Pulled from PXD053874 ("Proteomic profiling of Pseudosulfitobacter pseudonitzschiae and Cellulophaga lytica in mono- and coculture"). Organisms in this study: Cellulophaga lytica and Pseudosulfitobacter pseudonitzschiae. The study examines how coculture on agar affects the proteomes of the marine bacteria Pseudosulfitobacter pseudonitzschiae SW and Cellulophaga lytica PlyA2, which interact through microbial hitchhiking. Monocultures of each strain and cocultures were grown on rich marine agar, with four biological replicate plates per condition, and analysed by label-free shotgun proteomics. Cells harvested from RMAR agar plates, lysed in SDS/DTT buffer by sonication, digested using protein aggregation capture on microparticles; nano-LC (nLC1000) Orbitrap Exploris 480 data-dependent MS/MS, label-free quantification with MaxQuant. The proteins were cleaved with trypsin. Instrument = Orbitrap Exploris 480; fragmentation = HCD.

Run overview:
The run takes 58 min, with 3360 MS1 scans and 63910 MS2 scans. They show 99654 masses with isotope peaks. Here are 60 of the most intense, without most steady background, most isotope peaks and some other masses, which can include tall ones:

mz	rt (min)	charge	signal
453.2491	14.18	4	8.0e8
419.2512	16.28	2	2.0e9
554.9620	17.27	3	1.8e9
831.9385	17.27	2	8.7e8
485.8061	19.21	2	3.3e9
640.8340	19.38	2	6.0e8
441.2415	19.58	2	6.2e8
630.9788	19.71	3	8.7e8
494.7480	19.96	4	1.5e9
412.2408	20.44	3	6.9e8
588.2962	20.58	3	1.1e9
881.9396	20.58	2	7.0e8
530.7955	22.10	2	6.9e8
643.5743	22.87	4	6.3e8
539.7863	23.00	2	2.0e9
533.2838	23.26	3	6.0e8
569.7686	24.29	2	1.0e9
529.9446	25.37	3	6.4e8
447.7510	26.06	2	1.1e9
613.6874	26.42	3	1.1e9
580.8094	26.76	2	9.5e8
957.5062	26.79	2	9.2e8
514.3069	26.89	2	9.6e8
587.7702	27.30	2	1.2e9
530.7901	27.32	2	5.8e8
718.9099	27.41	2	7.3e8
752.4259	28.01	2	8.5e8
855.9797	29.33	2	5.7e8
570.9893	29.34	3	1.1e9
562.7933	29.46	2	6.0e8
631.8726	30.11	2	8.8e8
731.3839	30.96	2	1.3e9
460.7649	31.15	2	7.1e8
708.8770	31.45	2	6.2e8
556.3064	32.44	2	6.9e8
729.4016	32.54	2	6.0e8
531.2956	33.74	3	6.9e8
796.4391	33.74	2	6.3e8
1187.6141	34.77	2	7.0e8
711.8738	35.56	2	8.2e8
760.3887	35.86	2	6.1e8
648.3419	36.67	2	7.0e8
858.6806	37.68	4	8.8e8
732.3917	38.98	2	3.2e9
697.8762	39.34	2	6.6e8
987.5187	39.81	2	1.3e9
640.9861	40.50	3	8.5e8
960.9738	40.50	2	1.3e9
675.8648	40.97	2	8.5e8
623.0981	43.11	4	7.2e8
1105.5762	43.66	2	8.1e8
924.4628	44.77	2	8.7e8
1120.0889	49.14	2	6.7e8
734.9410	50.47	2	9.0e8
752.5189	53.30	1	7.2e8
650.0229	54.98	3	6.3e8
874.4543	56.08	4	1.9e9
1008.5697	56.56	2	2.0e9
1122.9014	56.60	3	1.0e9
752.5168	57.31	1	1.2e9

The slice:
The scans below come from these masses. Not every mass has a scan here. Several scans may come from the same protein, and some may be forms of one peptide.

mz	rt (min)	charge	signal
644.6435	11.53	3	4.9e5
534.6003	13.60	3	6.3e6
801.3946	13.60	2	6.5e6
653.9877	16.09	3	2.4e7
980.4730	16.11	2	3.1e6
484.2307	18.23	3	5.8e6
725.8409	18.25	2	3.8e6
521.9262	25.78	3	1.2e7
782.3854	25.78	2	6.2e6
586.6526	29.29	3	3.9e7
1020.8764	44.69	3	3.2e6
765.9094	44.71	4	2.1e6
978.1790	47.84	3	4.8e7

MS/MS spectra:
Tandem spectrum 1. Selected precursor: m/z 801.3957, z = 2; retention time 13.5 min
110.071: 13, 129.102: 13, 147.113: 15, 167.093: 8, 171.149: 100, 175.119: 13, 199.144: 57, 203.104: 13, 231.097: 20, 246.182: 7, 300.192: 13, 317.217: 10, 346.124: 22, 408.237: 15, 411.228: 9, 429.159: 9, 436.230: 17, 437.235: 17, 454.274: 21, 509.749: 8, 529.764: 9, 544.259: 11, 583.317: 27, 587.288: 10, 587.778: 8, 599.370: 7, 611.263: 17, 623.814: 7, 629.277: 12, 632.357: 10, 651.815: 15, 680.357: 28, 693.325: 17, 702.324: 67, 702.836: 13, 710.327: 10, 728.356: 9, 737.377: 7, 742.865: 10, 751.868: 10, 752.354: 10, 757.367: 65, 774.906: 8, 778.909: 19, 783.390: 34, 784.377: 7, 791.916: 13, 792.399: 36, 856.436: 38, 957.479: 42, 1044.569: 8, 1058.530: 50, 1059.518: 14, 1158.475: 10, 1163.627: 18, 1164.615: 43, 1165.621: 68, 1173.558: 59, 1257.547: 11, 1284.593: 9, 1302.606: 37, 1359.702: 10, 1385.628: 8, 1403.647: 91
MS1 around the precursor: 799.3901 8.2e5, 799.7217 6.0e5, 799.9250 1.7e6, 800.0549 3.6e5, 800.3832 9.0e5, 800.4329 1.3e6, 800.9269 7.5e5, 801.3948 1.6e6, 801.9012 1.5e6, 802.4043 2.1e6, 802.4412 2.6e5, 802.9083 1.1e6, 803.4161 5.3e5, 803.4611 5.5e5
Fragment assignments: 147.113 (y1); 246.182 (y2); 317.217 (y3); 454.274 (y4); 583.317 (y5); 757.367 (y6); 856.436 (y7); 957.479 (y8); 1058.530 (y9); 529.764 (y9^2+); 1173.558 (y10); 587.288 (y10^2+); 1302.606 (y11); 651.815 (y11^2+); 1403.647 (y12); 702.324 (y12^2+); 751.868 (y13^2+); 199.144 (b2); 300.192 (b3); 544.259 (b5); 728.356 (b13^2+); 129.102 (y1-18); 1284.593 (y11-18); 1385.628 (y12-18); 693.325 (y12-18^2+); 742.865 (y13-18^2+); 411.228 (b4-18); 171.149 (a2); 792.399 (precursor-18^2+); 203.104 (int. TT); 231.097 (int. TE); 346.124 (int. TED); 110.071 (immonium H)
Leading candidate: VVTEDTTVC[+71.0371]EHAVK (confidence 90%)

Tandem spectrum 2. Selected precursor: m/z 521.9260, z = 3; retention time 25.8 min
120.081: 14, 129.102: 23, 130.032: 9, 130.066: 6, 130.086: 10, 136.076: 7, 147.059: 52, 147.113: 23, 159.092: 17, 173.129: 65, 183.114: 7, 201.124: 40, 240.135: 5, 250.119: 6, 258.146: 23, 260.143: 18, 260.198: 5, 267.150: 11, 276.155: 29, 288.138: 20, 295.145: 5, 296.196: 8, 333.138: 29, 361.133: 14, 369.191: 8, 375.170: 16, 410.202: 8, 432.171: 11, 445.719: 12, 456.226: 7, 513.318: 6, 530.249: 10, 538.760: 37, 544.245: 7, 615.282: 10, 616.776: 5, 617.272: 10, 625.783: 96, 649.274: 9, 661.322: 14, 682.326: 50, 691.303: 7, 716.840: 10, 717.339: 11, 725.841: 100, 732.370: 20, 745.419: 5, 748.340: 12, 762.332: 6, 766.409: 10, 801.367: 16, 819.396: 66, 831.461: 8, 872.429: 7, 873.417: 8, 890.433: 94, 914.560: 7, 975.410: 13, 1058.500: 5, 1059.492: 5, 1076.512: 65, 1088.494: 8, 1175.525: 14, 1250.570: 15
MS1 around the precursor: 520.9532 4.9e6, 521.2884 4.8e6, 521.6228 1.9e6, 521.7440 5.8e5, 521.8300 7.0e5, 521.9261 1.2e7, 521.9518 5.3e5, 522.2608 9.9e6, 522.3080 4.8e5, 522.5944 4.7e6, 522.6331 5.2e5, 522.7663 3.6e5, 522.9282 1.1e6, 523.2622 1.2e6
Fragment assignments: 147.113 (y1); 276.155 (y2); 661.322 (y5); 732.370 (y6); 819.396 (y7); 410.202 (y7^2+); 890.433 (y8); 445.719 (y8^2+); 1076.512 (y9); 538.760 (y9^2+); 1250.570 (y10); 625.783 (y10^2+); 682.326 (y11^2+); 725.841 (y12^2+); 201.124 (b2); 129.102 (y1-18); 130.086 (y1-17); 258.146 (y2-18); 130.066 (y2-17^2+); 872.429 (y8-18); 1058.500 (y9-18); 1059.492 (y9-17); 616.776 (y10-18^2+); 617.272 (y10-17^2+); 716.840 (y12-18^2+); 183.114 (b2-18); 296.196 (b3-18); 173.129 (a2); 260.143 (int. LC[+71.0371]-28); 288.138 (int. LC[+71.0371]); 333.138 (int. C[+71.0371]W-28); 361.133 (int. C[+71.0371]W); 375.170 (int. SLC[+71.0371]); 432.171 (int. C[+71.0371]WA); 159.092 (immonium W); 717.339 (y12-18^2+ isotope)
Leading candidate: ISLC[+71.0371]WASANRDEK (confidence 90%)

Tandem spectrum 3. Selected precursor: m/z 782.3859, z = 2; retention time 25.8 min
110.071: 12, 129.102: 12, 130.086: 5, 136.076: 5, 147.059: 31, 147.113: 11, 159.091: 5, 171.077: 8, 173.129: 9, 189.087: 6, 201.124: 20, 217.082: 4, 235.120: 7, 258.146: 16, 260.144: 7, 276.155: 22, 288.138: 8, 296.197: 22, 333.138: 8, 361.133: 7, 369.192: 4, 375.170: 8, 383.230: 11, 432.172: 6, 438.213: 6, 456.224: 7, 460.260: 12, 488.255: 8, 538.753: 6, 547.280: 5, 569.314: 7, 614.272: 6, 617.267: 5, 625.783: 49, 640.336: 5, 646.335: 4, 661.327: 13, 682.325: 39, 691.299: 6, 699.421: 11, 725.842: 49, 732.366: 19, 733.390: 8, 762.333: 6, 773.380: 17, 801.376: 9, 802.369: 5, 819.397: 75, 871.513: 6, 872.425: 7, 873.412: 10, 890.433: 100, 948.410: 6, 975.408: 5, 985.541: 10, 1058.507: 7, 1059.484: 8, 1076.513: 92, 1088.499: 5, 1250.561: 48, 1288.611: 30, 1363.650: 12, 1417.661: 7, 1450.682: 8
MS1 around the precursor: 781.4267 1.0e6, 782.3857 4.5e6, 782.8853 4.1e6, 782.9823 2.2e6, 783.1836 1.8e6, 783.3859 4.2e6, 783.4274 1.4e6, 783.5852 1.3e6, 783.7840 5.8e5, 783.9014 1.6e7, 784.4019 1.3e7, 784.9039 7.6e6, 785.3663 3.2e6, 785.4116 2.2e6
Same neutral mass as scan 2, at another charge and at about the same time. The peaks in common include scan 2's y6, y7, y8, y9, y10, y10^2+, y11^2+ and y12^2+.
Fragment assignments: 147.113 (y1); 276.155 (y2); 547.280 (y4); 661.327 (y5); 732.366 (y6); 819.397 (y7); 890.433 (y8); 1076.513 (y9); 1250.561 (y10); 625.783 (y10^2+); 1363.650 (y11); 682.325 (y11^2+); 1450.682 (y12); 725.842 (y12^2+); 201.124 (b2); 488.255 (b4); 1288.611 (b11); 1417.661 (b12); 129.102 (y1-18); 130.086 (y1-17); 258.146 (y2-18); 802.369 (y7-17); 872.425 (y8-18); 873.412 (y8-17); 1058.507 (y9-18); 1059.484 (y9-17); 617.267 (y10-17^2+); 296.197 (b3-18); 173.129 (a2); 460.260 (a4); 773.380 (precursor-18^2+); 260.144 (int. LC[+71.0371]-28); 288.138 (int. LC[+71.0371]); 333.138 (int. C[+71.0371]W-28); 361.133 (int. C[+71.0371]W); 375.170 (int. SLC[+71.0371]); 432.172 (int. C[+71.0371]WA); 159.091 (immonium W)
Leading candidate: ISLC[+71.0371]WASANRDEK (confidence 90%)

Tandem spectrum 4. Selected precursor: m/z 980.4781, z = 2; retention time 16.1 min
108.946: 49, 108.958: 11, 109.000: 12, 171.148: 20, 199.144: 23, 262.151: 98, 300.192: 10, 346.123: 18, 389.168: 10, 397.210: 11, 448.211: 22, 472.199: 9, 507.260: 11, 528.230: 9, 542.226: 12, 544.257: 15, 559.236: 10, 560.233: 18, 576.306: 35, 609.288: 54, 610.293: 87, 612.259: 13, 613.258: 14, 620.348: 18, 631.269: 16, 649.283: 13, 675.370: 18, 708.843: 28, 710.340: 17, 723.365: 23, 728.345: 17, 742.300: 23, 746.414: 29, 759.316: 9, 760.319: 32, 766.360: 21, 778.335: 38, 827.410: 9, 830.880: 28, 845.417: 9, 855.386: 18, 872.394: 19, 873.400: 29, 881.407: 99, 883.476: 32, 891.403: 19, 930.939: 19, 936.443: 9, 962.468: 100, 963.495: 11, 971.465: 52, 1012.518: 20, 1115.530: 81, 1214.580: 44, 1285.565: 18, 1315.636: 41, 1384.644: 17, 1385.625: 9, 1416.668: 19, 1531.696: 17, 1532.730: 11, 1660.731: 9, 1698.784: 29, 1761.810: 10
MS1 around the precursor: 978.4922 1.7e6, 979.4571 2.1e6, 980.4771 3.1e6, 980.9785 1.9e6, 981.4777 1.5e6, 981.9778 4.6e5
Compared with scan 1, the neutral mass is about 358.16 Da heavier. Recurring here: scan 1's b2, b3 and b5. Moved by the same mass: scan 1's y3 to 675.370 (y6 here), y6 to 1115.530 (y10 here), y7 to 1214.580 (y11 here), y8 to 1315.636 (y12 here), y9 to 1416.668 (y13 here).
Fragment assignments: 262.151 (y2); 448.211 (y4); 576.306 (y5); 675.370 (y6); 746.414 (y7); 883.476 (y8); 1012.518 (y9); 1115.530 (y10); 1214.580 (y11); 1315.636 (y12); 1416.668 (y13); 708.843 (y13^2+); 1531.696 (y14); 766.360 (y14^2+); 1660.731 (y15); 830.880 (y15^2+); 1761.810 (y16); 881.407 (y16^2+); 930.939 (y17^2+); 199.144 (b2); 300.192 (b3); 544.257 (b5); 845.417 (b8); 1285.565 (b12); 1384.644 (b13); 1698.784 (b16); 872.394 (y16-18^2+); 728.345 (b7-18); 827.410 (b8-18); 171.148 (a2); 971.465 (precursor-18^2+); 346.123 (int. TED)
Leading candidate: VVTEDTTVCEHAVKADSR (confidence 90%)

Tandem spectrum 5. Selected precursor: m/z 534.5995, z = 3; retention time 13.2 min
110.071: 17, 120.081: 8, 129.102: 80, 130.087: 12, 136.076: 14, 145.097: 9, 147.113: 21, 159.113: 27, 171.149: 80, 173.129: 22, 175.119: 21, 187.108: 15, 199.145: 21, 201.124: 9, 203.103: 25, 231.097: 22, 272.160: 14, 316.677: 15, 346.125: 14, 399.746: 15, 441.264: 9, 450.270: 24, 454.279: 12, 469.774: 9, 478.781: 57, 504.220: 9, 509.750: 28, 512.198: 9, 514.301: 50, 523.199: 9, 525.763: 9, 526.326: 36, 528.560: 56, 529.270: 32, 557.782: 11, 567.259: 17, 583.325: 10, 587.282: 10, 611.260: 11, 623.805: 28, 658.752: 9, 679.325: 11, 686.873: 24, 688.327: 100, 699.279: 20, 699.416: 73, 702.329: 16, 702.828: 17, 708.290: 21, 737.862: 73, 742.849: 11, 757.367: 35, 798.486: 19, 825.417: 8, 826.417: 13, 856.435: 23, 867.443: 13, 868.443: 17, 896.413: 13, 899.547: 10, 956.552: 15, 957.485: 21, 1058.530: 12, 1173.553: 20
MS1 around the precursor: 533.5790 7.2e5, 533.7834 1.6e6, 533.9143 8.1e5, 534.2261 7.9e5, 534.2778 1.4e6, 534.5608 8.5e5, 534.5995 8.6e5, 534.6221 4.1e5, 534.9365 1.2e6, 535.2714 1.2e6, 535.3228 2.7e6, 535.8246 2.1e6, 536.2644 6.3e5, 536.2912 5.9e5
Same neutral mass as scan 1, in a different charge state and at about the same time. Recurring here: that scan's y5, y6, y7, y8, y9, y10, y10^2+ and y12^2+.
Fragment assignments: 147.113 (y1); 159.113 (y3^2+); 454.279 (y4); 583.325 (y5); 757.367 (y6); 856.435 (y7); 957.485 (y8); 1058.530 (y9); 1173.553 (y10); 587.282 (y10^2+); 702.329 (y12^2+); 199.145 (b2); 129.102 (y1-18); 130.087 (y1-17); 742.849 (y13-18^2+); 171.149 (a2); 346.125 (int. TED); 110.071 (immonium H); 702.828 (y12^2+ isotope)
Leading candidate: VVTEDTTVC[+71.0371]EHAVK (confidence 90%)
Probably co-isolated: IGTVGKPLER/2 at m/z 535.32, with 175.119 (y1); 272.160 (b3); 514.301 (y4); 699.416 (y6); 798.486 (y7); 956.552 (y9)

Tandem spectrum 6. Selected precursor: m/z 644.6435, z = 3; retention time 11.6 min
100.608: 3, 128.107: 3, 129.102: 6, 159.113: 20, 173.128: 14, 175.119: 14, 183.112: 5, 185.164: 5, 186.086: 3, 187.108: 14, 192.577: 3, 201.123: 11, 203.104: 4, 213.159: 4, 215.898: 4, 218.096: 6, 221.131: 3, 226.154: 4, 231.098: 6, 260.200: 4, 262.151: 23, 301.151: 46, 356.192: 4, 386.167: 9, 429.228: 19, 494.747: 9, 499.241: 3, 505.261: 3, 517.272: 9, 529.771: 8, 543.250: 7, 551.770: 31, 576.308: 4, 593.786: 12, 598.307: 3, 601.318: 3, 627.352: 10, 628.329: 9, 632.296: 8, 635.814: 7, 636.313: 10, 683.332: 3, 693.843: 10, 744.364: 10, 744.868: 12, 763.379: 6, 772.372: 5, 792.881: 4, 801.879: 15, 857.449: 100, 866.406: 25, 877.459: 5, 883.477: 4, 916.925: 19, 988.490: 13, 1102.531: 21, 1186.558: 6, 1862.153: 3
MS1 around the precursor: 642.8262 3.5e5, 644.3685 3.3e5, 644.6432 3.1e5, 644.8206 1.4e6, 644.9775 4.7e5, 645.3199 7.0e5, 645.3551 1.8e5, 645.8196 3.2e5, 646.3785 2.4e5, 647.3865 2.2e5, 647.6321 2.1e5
Relative to scan 4, the neutral mass is about 28.03 Da lighter. Recurring here: that scan's y2, y5 and y8. Shifted by that mass, divided by the ion's charge: that scan's y11 to 1186.558 (y10 here), y17^2+ to 916.925 (y16^2+ here).
Fragment assignments: 175.119 (y1); 262.151 (y2); 576.308 (y5); 883.477 (y8); 1186.558 (y10); 593.786 (y10^2+); 693.843 (y12^2+); 744.364 (y13^2+); 801.879 (y14^2+); 866.406 (y15^2+); 916.925 (y16^2+); 201.123 (b2); 792.881 (y14-18^2+); 183.112 (b2-18); 173.128 (a2); 744.868 (y13^2+ isotope)
Leading candidate: VTEDTTVC[+71.0371]EHAVKADSR (confidence 90%)

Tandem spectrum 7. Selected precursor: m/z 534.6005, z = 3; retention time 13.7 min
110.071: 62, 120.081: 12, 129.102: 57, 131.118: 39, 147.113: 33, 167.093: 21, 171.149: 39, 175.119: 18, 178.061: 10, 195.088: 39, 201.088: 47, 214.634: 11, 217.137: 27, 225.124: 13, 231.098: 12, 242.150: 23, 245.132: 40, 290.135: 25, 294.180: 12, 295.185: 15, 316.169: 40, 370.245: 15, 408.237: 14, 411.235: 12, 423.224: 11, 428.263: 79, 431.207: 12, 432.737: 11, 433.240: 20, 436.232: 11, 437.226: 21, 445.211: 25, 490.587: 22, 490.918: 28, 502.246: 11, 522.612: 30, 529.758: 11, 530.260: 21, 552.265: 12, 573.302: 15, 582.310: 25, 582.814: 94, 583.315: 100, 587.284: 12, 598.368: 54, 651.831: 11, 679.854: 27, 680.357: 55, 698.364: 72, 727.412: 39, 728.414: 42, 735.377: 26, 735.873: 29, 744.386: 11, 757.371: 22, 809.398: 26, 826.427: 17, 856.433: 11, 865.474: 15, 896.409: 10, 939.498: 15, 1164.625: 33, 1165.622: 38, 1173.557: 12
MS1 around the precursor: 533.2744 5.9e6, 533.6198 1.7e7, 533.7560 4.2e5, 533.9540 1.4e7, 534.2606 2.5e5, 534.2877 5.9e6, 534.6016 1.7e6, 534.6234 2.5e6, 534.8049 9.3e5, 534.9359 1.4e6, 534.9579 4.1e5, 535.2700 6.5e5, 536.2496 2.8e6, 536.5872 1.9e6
The same neutral mass as scan 1, in a different charge state and at about the same time. Shared peaks include scan 1's y1, y5, y6, y7, y9^2+, y10 and y10^2+.
Fragment assignments: 147.113 (y1); 583.315 (y5); 757.371 (y6); 856.433 (y7); 529.758 (y9^2+); 1173.557 (y10); 587.284 (y10^2+); 129.102 (y1-18); 171.149 (a2); 110.071 (immonium H)
Leading candidate: VVTEDTTVC[+71.0371]EHAVK (confidence 90%)
Probably co-isolated: LQGHPTTHEGLPGVR/3 at m/z 533.62, with 175.119 (y1); 242.150 (b2); 428.263 (y4); 436.232 (b4); 598.368 (y6); 727.412 (y7); 735.377 (b7)

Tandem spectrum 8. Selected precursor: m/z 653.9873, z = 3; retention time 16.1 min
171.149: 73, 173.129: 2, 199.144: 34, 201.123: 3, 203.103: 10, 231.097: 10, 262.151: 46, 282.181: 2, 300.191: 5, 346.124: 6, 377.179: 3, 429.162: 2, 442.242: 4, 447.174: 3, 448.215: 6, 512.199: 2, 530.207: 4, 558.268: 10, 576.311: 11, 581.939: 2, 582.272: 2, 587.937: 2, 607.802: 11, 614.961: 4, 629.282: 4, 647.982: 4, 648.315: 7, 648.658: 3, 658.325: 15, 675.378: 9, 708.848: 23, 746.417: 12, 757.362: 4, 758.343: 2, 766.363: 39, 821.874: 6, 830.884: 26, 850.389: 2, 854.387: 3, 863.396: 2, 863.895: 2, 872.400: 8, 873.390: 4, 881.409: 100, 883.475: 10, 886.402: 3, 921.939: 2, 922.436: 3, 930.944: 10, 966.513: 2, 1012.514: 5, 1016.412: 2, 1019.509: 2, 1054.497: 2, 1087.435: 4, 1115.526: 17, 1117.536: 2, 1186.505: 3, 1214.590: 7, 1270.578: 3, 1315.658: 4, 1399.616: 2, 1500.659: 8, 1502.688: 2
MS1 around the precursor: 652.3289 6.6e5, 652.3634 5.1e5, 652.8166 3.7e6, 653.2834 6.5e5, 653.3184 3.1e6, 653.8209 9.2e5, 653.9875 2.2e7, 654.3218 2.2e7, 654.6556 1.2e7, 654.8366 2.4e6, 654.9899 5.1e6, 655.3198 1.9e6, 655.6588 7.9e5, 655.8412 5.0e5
The same neutral mass as scan 4, in a different charge state and at about the same time. Shared peaks include that scan's y9, y10, y11, y13^2+, y14^2+, y15^2+, y16^2+ and y17^2+.
Fragment assignments: 262.151 (y2); 377.179 (y3); 448.215 (y4); 576.311 (y5); 675.378 (y6); 746.417 (y7); 883.475 (y8); 442.242 (y8^2+); 1012.514 (y9); 1115.526 (y10); 558.268 (y10^2+); 1214.590 (y11); 607.802 (y11^2+); 658.325 (y12^2+); 708.848 (y13^2+); 766.363 (y14^2+); 830.884 (y15^2+); 881.409 (y16^2+); 587.937 (y16^3+); 930.944 (y17^2+); 199.144 (b2); 300.191 (b3); 757.362 (y14-18^2+); 821.874 (y15-18^2+); 872.400 (y16-18^2+); 921.939 (y17-18^2+); 922.436 (y17-17^2+); 282.181 (b3-18); 171.149 (a2); 647.982 (precursor-18^3+); 648.315 (precursor-17^3+); 173.129 (int. VT-28); 201.123 (int. VT); 203.103 (int. TT); 231.097 (int. TE); 346.124 (int. TED); 447.174 (int. TEDT)
Leading candidate: VVTEDTTVCEHAVKADSR (confidence 90%)

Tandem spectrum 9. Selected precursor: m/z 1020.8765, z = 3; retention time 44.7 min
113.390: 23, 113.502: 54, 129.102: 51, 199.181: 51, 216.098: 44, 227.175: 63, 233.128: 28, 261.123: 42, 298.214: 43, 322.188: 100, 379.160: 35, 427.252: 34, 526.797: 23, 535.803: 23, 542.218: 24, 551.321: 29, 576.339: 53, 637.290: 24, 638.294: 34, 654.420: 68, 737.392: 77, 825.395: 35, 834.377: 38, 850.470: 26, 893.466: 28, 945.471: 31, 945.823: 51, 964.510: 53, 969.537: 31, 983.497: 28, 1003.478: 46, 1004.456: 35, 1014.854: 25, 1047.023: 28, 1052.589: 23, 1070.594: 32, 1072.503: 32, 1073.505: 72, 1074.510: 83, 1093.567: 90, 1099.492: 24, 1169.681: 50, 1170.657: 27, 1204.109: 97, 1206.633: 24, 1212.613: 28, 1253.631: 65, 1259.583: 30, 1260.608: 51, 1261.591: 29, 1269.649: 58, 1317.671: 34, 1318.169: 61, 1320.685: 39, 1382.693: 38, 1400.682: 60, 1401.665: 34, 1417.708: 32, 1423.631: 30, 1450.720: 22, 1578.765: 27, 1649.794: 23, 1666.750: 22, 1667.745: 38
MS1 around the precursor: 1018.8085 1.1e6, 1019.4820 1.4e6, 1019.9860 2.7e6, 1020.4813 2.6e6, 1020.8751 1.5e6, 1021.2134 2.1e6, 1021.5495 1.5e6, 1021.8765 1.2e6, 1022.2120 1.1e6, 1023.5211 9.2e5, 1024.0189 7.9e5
Fragment assignments: 551.321 (y4); 737.392 (y6); 850.470 (y7); 964.510 (y8); 1093.567 (y9); 1206.633 (y10); 1320.685 (y11); 1578.765 (y13); 1649.794 (y14); 825.395 (y14^2+); 1204.109 (y21^2+); 1253.631 (y22^2+); 1317.671 (y23^2+); 1417.708 (y25^2+); 227.175 (b2); 298.214 (b3); 427.252 (b4); 654.420 (b6); 969.537 (b9); 1070.594 (b10); 535.803 (b10^2+); 1169.681 (b11); 129.102 (y1-18); 1052.589 (b10-18); 526.797 (b10-18^2+); 576.339 (b11-18^2+); 199.181 (a2); 1014.854 (precursor-18^3+); 1318.169 (y23^2+ isotope)
Leading candidate: LLAEKVSDITVLEAEENIENLGEFTRK (confidence 99%)

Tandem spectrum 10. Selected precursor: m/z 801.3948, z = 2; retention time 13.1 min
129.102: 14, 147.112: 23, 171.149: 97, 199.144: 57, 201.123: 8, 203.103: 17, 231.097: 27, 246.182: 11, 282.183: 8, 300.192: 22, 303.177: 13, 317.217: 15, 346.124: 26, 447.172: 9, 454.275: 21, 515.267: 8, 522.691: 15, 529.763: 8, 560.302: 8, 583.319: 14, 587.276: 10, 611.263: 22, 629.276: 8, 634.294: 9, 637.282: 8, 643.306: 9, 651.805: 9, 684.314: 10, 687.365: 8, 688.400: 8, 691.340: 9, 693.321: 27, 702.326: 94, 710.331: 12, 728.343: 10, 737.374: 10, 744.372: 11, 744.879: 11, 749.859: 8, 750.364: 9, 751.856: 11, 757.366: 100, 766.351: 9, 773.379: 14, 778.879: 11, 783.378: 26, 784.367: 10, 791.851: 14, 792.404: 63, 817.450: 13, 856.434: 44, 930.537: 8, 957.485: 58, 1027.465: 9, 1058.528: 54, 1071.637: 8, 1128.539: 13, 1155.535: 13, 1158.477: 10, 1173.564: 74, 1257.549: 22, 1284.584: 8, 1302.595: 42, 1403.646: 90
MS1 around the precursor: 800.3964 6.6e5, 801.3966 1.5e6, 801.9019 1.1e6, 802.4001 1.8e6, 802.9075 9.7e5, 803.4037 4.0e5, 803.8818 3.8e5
The same neutral mass as scan 5, at another charge and at about the same time. Recurring here: that scan's y5, y6, y7, y8, y9, y10, y10^2+ and y12^2+.
Fragment assignments: 147.112 (y1); 246.182 (y2); 317.217 (y3); 454.275 (y4); 583.319 (y5); 757.366 (y6); 856.434 (y7); 957.485 (y8); 1058.528 (y9); 529.763 (y9^2+); 1173.564 (y10); 587.276 (y10^2+); 1302.595 (y11); 651.805 (y11^2+); 1403.646 (y12); 702.326 (y12^2+); 751.856 (y13^2+); 199.144 (b2); 300.192 (b3); 728.343 (b13^2+); 129.102 (y1-18); 1155.535 (y10-18); 1284.584 (y11-18); 693.321 (y12-18^2+); 282.183 (b3-18); 171.149 (a2); 201.123 (int. VT); 203.103 (int. TT); 231.097 (int. TE); 346.124 (int. TED); 447.172 (int. TEDT)
Leading candidate: VVTEDTTVC[+71.0371]EHAVK (confidence 90%)

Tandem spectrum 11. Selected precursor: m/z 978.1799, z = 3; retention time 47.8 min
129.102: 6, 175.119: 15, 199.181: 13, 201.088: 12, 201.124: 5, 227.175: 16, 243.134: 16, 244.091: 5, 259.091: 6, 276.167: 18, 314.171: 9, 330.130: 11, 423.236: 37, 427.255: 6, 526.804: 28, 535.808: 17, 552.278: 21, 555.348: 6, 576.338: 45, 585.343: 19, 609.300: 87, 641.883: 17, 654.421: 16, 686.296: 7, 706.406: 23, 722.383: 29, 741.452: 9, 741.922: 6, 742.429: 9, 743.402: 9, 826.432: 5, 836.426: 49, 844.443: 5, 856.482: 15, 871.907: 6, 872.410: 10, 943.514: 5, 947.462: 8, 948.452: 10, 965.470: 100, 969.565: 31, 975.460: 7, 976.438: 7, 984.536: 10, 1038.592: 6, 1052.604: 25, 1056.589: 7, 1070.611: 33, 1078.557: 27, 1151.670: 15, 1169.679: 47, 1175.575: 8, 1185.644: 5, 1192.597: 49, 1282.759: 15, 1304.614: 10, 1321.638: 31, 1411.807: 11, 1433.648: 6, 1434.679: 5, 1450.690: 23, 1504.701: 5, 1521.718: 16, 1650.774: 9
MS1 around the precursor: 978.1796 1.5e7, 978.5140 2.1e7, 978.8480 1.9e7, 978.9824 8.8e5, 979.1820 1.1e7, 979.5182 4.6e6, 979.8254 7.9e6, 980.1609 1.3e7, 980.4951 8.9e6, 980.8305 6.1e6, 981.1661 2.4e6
Relative to scan 9, this peptide measures about 128.09 Da lighter. Shared peaks include that scan's b2, b4, b6, b10, b10^2+ and b11. Shifted by that mass: scan 9's y4 to 423.236 (y3 here), y6 to 609.300 (y5 here), y7 to 722.383 (y6 here), y8 to 836.426 (y7 here), y9 to 965.470 (y8 here).
Fragment assignments: 175.119 (y1); 276.167 (y2); 423.236 (y3); 552.278 (y4); 609.300 (y5); 722.383 (y6); 836.426 (y7); 965.470 (y8); 1078.557 (y9); 1192.597 (y10); 1321.638 (y11); 1450.690 (y12); 1521.718 (y13); 1650.774 (y14); 227.175 (b2); 427.255 (b4); 555.348 (b5); 654.421 (b6); 741.452 (b7); 856.482 (b8); 969.565 (b9); 1070.611 (b10); 535.808 (b10^2+); 1169.679 (b11); 585.343 (b11^2+); 1282.759 (b12); 641.883 (b12^2+); 1411.807 (b13); 706.406 (b13^2+); 741.922 (b14^2+); 984.536 (b18^2+); 947.462 (y8-18); 948.452 (y8-17); 1175.575 (y10-17); 1304.614 (y11-17); 1433.648 (y12-17); 1504.701 (y13-17); 1052.604 (b10-18); 526.804 (b10-18^2+); 1151.670 (b11-18); 576.338 (b11-18^2+); 199.181 (a2); 201.088 (int. AE); 201.124 (int. TV); 243.134 (int. LE); 244.091 (int. EN); 259.091 (int. EE); 314.171 (int. LAE); 330.130 (int. EAE); 742.429 (b14^2+ isotope)
Leading candidate: LLAEKVSDITVLEAEENIENLGEFTR (confidence 99%)

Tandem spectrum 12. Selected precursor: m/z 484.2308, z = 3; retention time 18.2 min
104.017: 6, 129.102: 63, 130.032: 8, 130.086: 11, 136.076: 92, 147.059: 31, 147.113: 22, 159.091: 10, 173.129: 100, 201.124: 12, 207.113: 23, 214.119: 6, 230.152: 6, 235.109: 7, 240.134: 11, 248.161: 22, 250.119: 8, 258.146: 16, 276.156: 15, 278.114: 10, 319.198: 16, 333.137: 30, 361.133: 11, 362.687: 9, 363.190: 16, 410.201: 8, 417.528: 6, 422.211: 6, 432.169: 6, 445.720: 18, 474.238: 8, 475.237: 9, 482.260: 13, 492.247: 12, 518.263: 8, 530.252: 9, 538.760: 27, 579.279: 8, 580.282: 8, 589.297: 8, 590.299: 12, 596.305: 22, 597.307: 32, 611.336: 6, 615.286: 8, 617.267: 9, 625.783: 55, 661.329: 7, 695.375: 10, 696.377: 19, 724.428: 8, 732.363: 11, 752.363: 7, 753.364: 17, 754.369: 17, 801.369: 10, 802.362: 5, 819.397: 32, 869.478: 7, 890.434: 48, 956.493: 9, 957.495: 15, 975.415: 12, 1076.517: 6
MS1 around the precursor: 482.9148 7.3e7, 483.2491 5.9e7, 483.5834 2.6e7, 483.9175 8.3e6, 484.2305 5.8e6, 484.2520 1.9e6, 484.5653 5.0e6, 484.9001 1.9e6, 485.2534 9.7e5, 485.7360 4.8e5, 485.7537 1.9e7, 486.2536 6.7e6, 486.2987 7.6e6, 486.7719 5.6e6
Compared with scan 2, the neutral mass is about 113.09 Da lighter. Shared peaks include that scan's y6, y7, y7^2+, y8, y8^2+, y9, y9^2+ and y10^2+.
Fragment assignments: 147.113 (y1); 276.156 (y2); 661.329 (y5); 732.363 (y6); 819.397 (y7); 410.201 (y7^2+); 890.434 (y8); 445.720 (y8^2+); 1076.517 (y9); 538.760 (y9^2+); 625.783 (y10^2+); 417.528 (y10^3+); 201.124 (b2); 129.102 (y1-18); 130.086 (y1-17); 258.146 (y2-18); 530.252 (y4-17); 802.362 (y7-17); 617.267 (y10-17^2+); 173.129 (a2); 432.169 (int. C[+71.0371]WA); 159.091 (immonium W)
Leading candidate: SLC[+71.0371]WASANRDEK (confidence 90%)

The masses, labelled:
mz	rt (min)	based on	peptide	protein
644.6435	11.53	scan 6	VTEDTTVC[+71.0371]EHAVKADSR	Linalool 8-monooxygenase (F0RI21)
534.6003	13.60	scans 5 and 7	VVTEDTTVC[+71.0371]EHAVK	Linalool 8-monooxygenase (F0RI21)
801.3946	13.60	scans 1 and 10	VVTEDTTVC[+71.0371]EHAVK	Linalool 8-monooxygenase (F0RI21)
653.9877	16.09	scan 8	VVTEDTTVCEHAVKADSR	Linalool 8-monooxygenase (F0RI21)
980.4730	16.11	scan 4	VVTEDTTVCEHAVKADSR	Linalool 8-monooxygenase (F0RI21)
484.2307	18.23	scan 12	SLC[+71.0371]WASANRDEK	Linalool 8-monooxygenase (F0RI21)
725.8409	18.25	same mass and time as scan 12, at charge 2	SLC[+71.0371]WASANRDEK	Linalool 8-monooxygenase (F0RI21)
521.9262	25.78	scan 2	ISLC[+71.0371]WASANRDEK	Linalool 8-monooxygenase (F0RI21)
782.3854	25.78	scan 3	ISLC[+71.0371]WASANRDEK	Linalool 8-monooxygenase (F0RI21)
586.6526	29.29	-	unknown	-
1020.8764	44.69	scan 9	LLAEKVSDITVLEAEENIENLGEFTRK	Linalool 8-monooxygenase (F0RI21)
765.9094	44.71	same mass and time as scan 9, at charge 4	LLAEKVSDITVLEAEENIENLGEFTRK	Linalool 8-monooxygenase (F0RI21)
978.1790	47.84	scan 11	LLAEKVSDITVLEAEENIENLGEFTR	Linalool 8-monooxygenase (F0RI21)

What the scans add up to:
- Scans 1, 2, 3, 4, 5, 6, 7, 8, 9, 10, 11 and 12: 7 peptides of Linalool 8-monooxygenase (Celly_2485, F0RI21). These scans cover residues 273-303 and 346-372 of its 385 residues.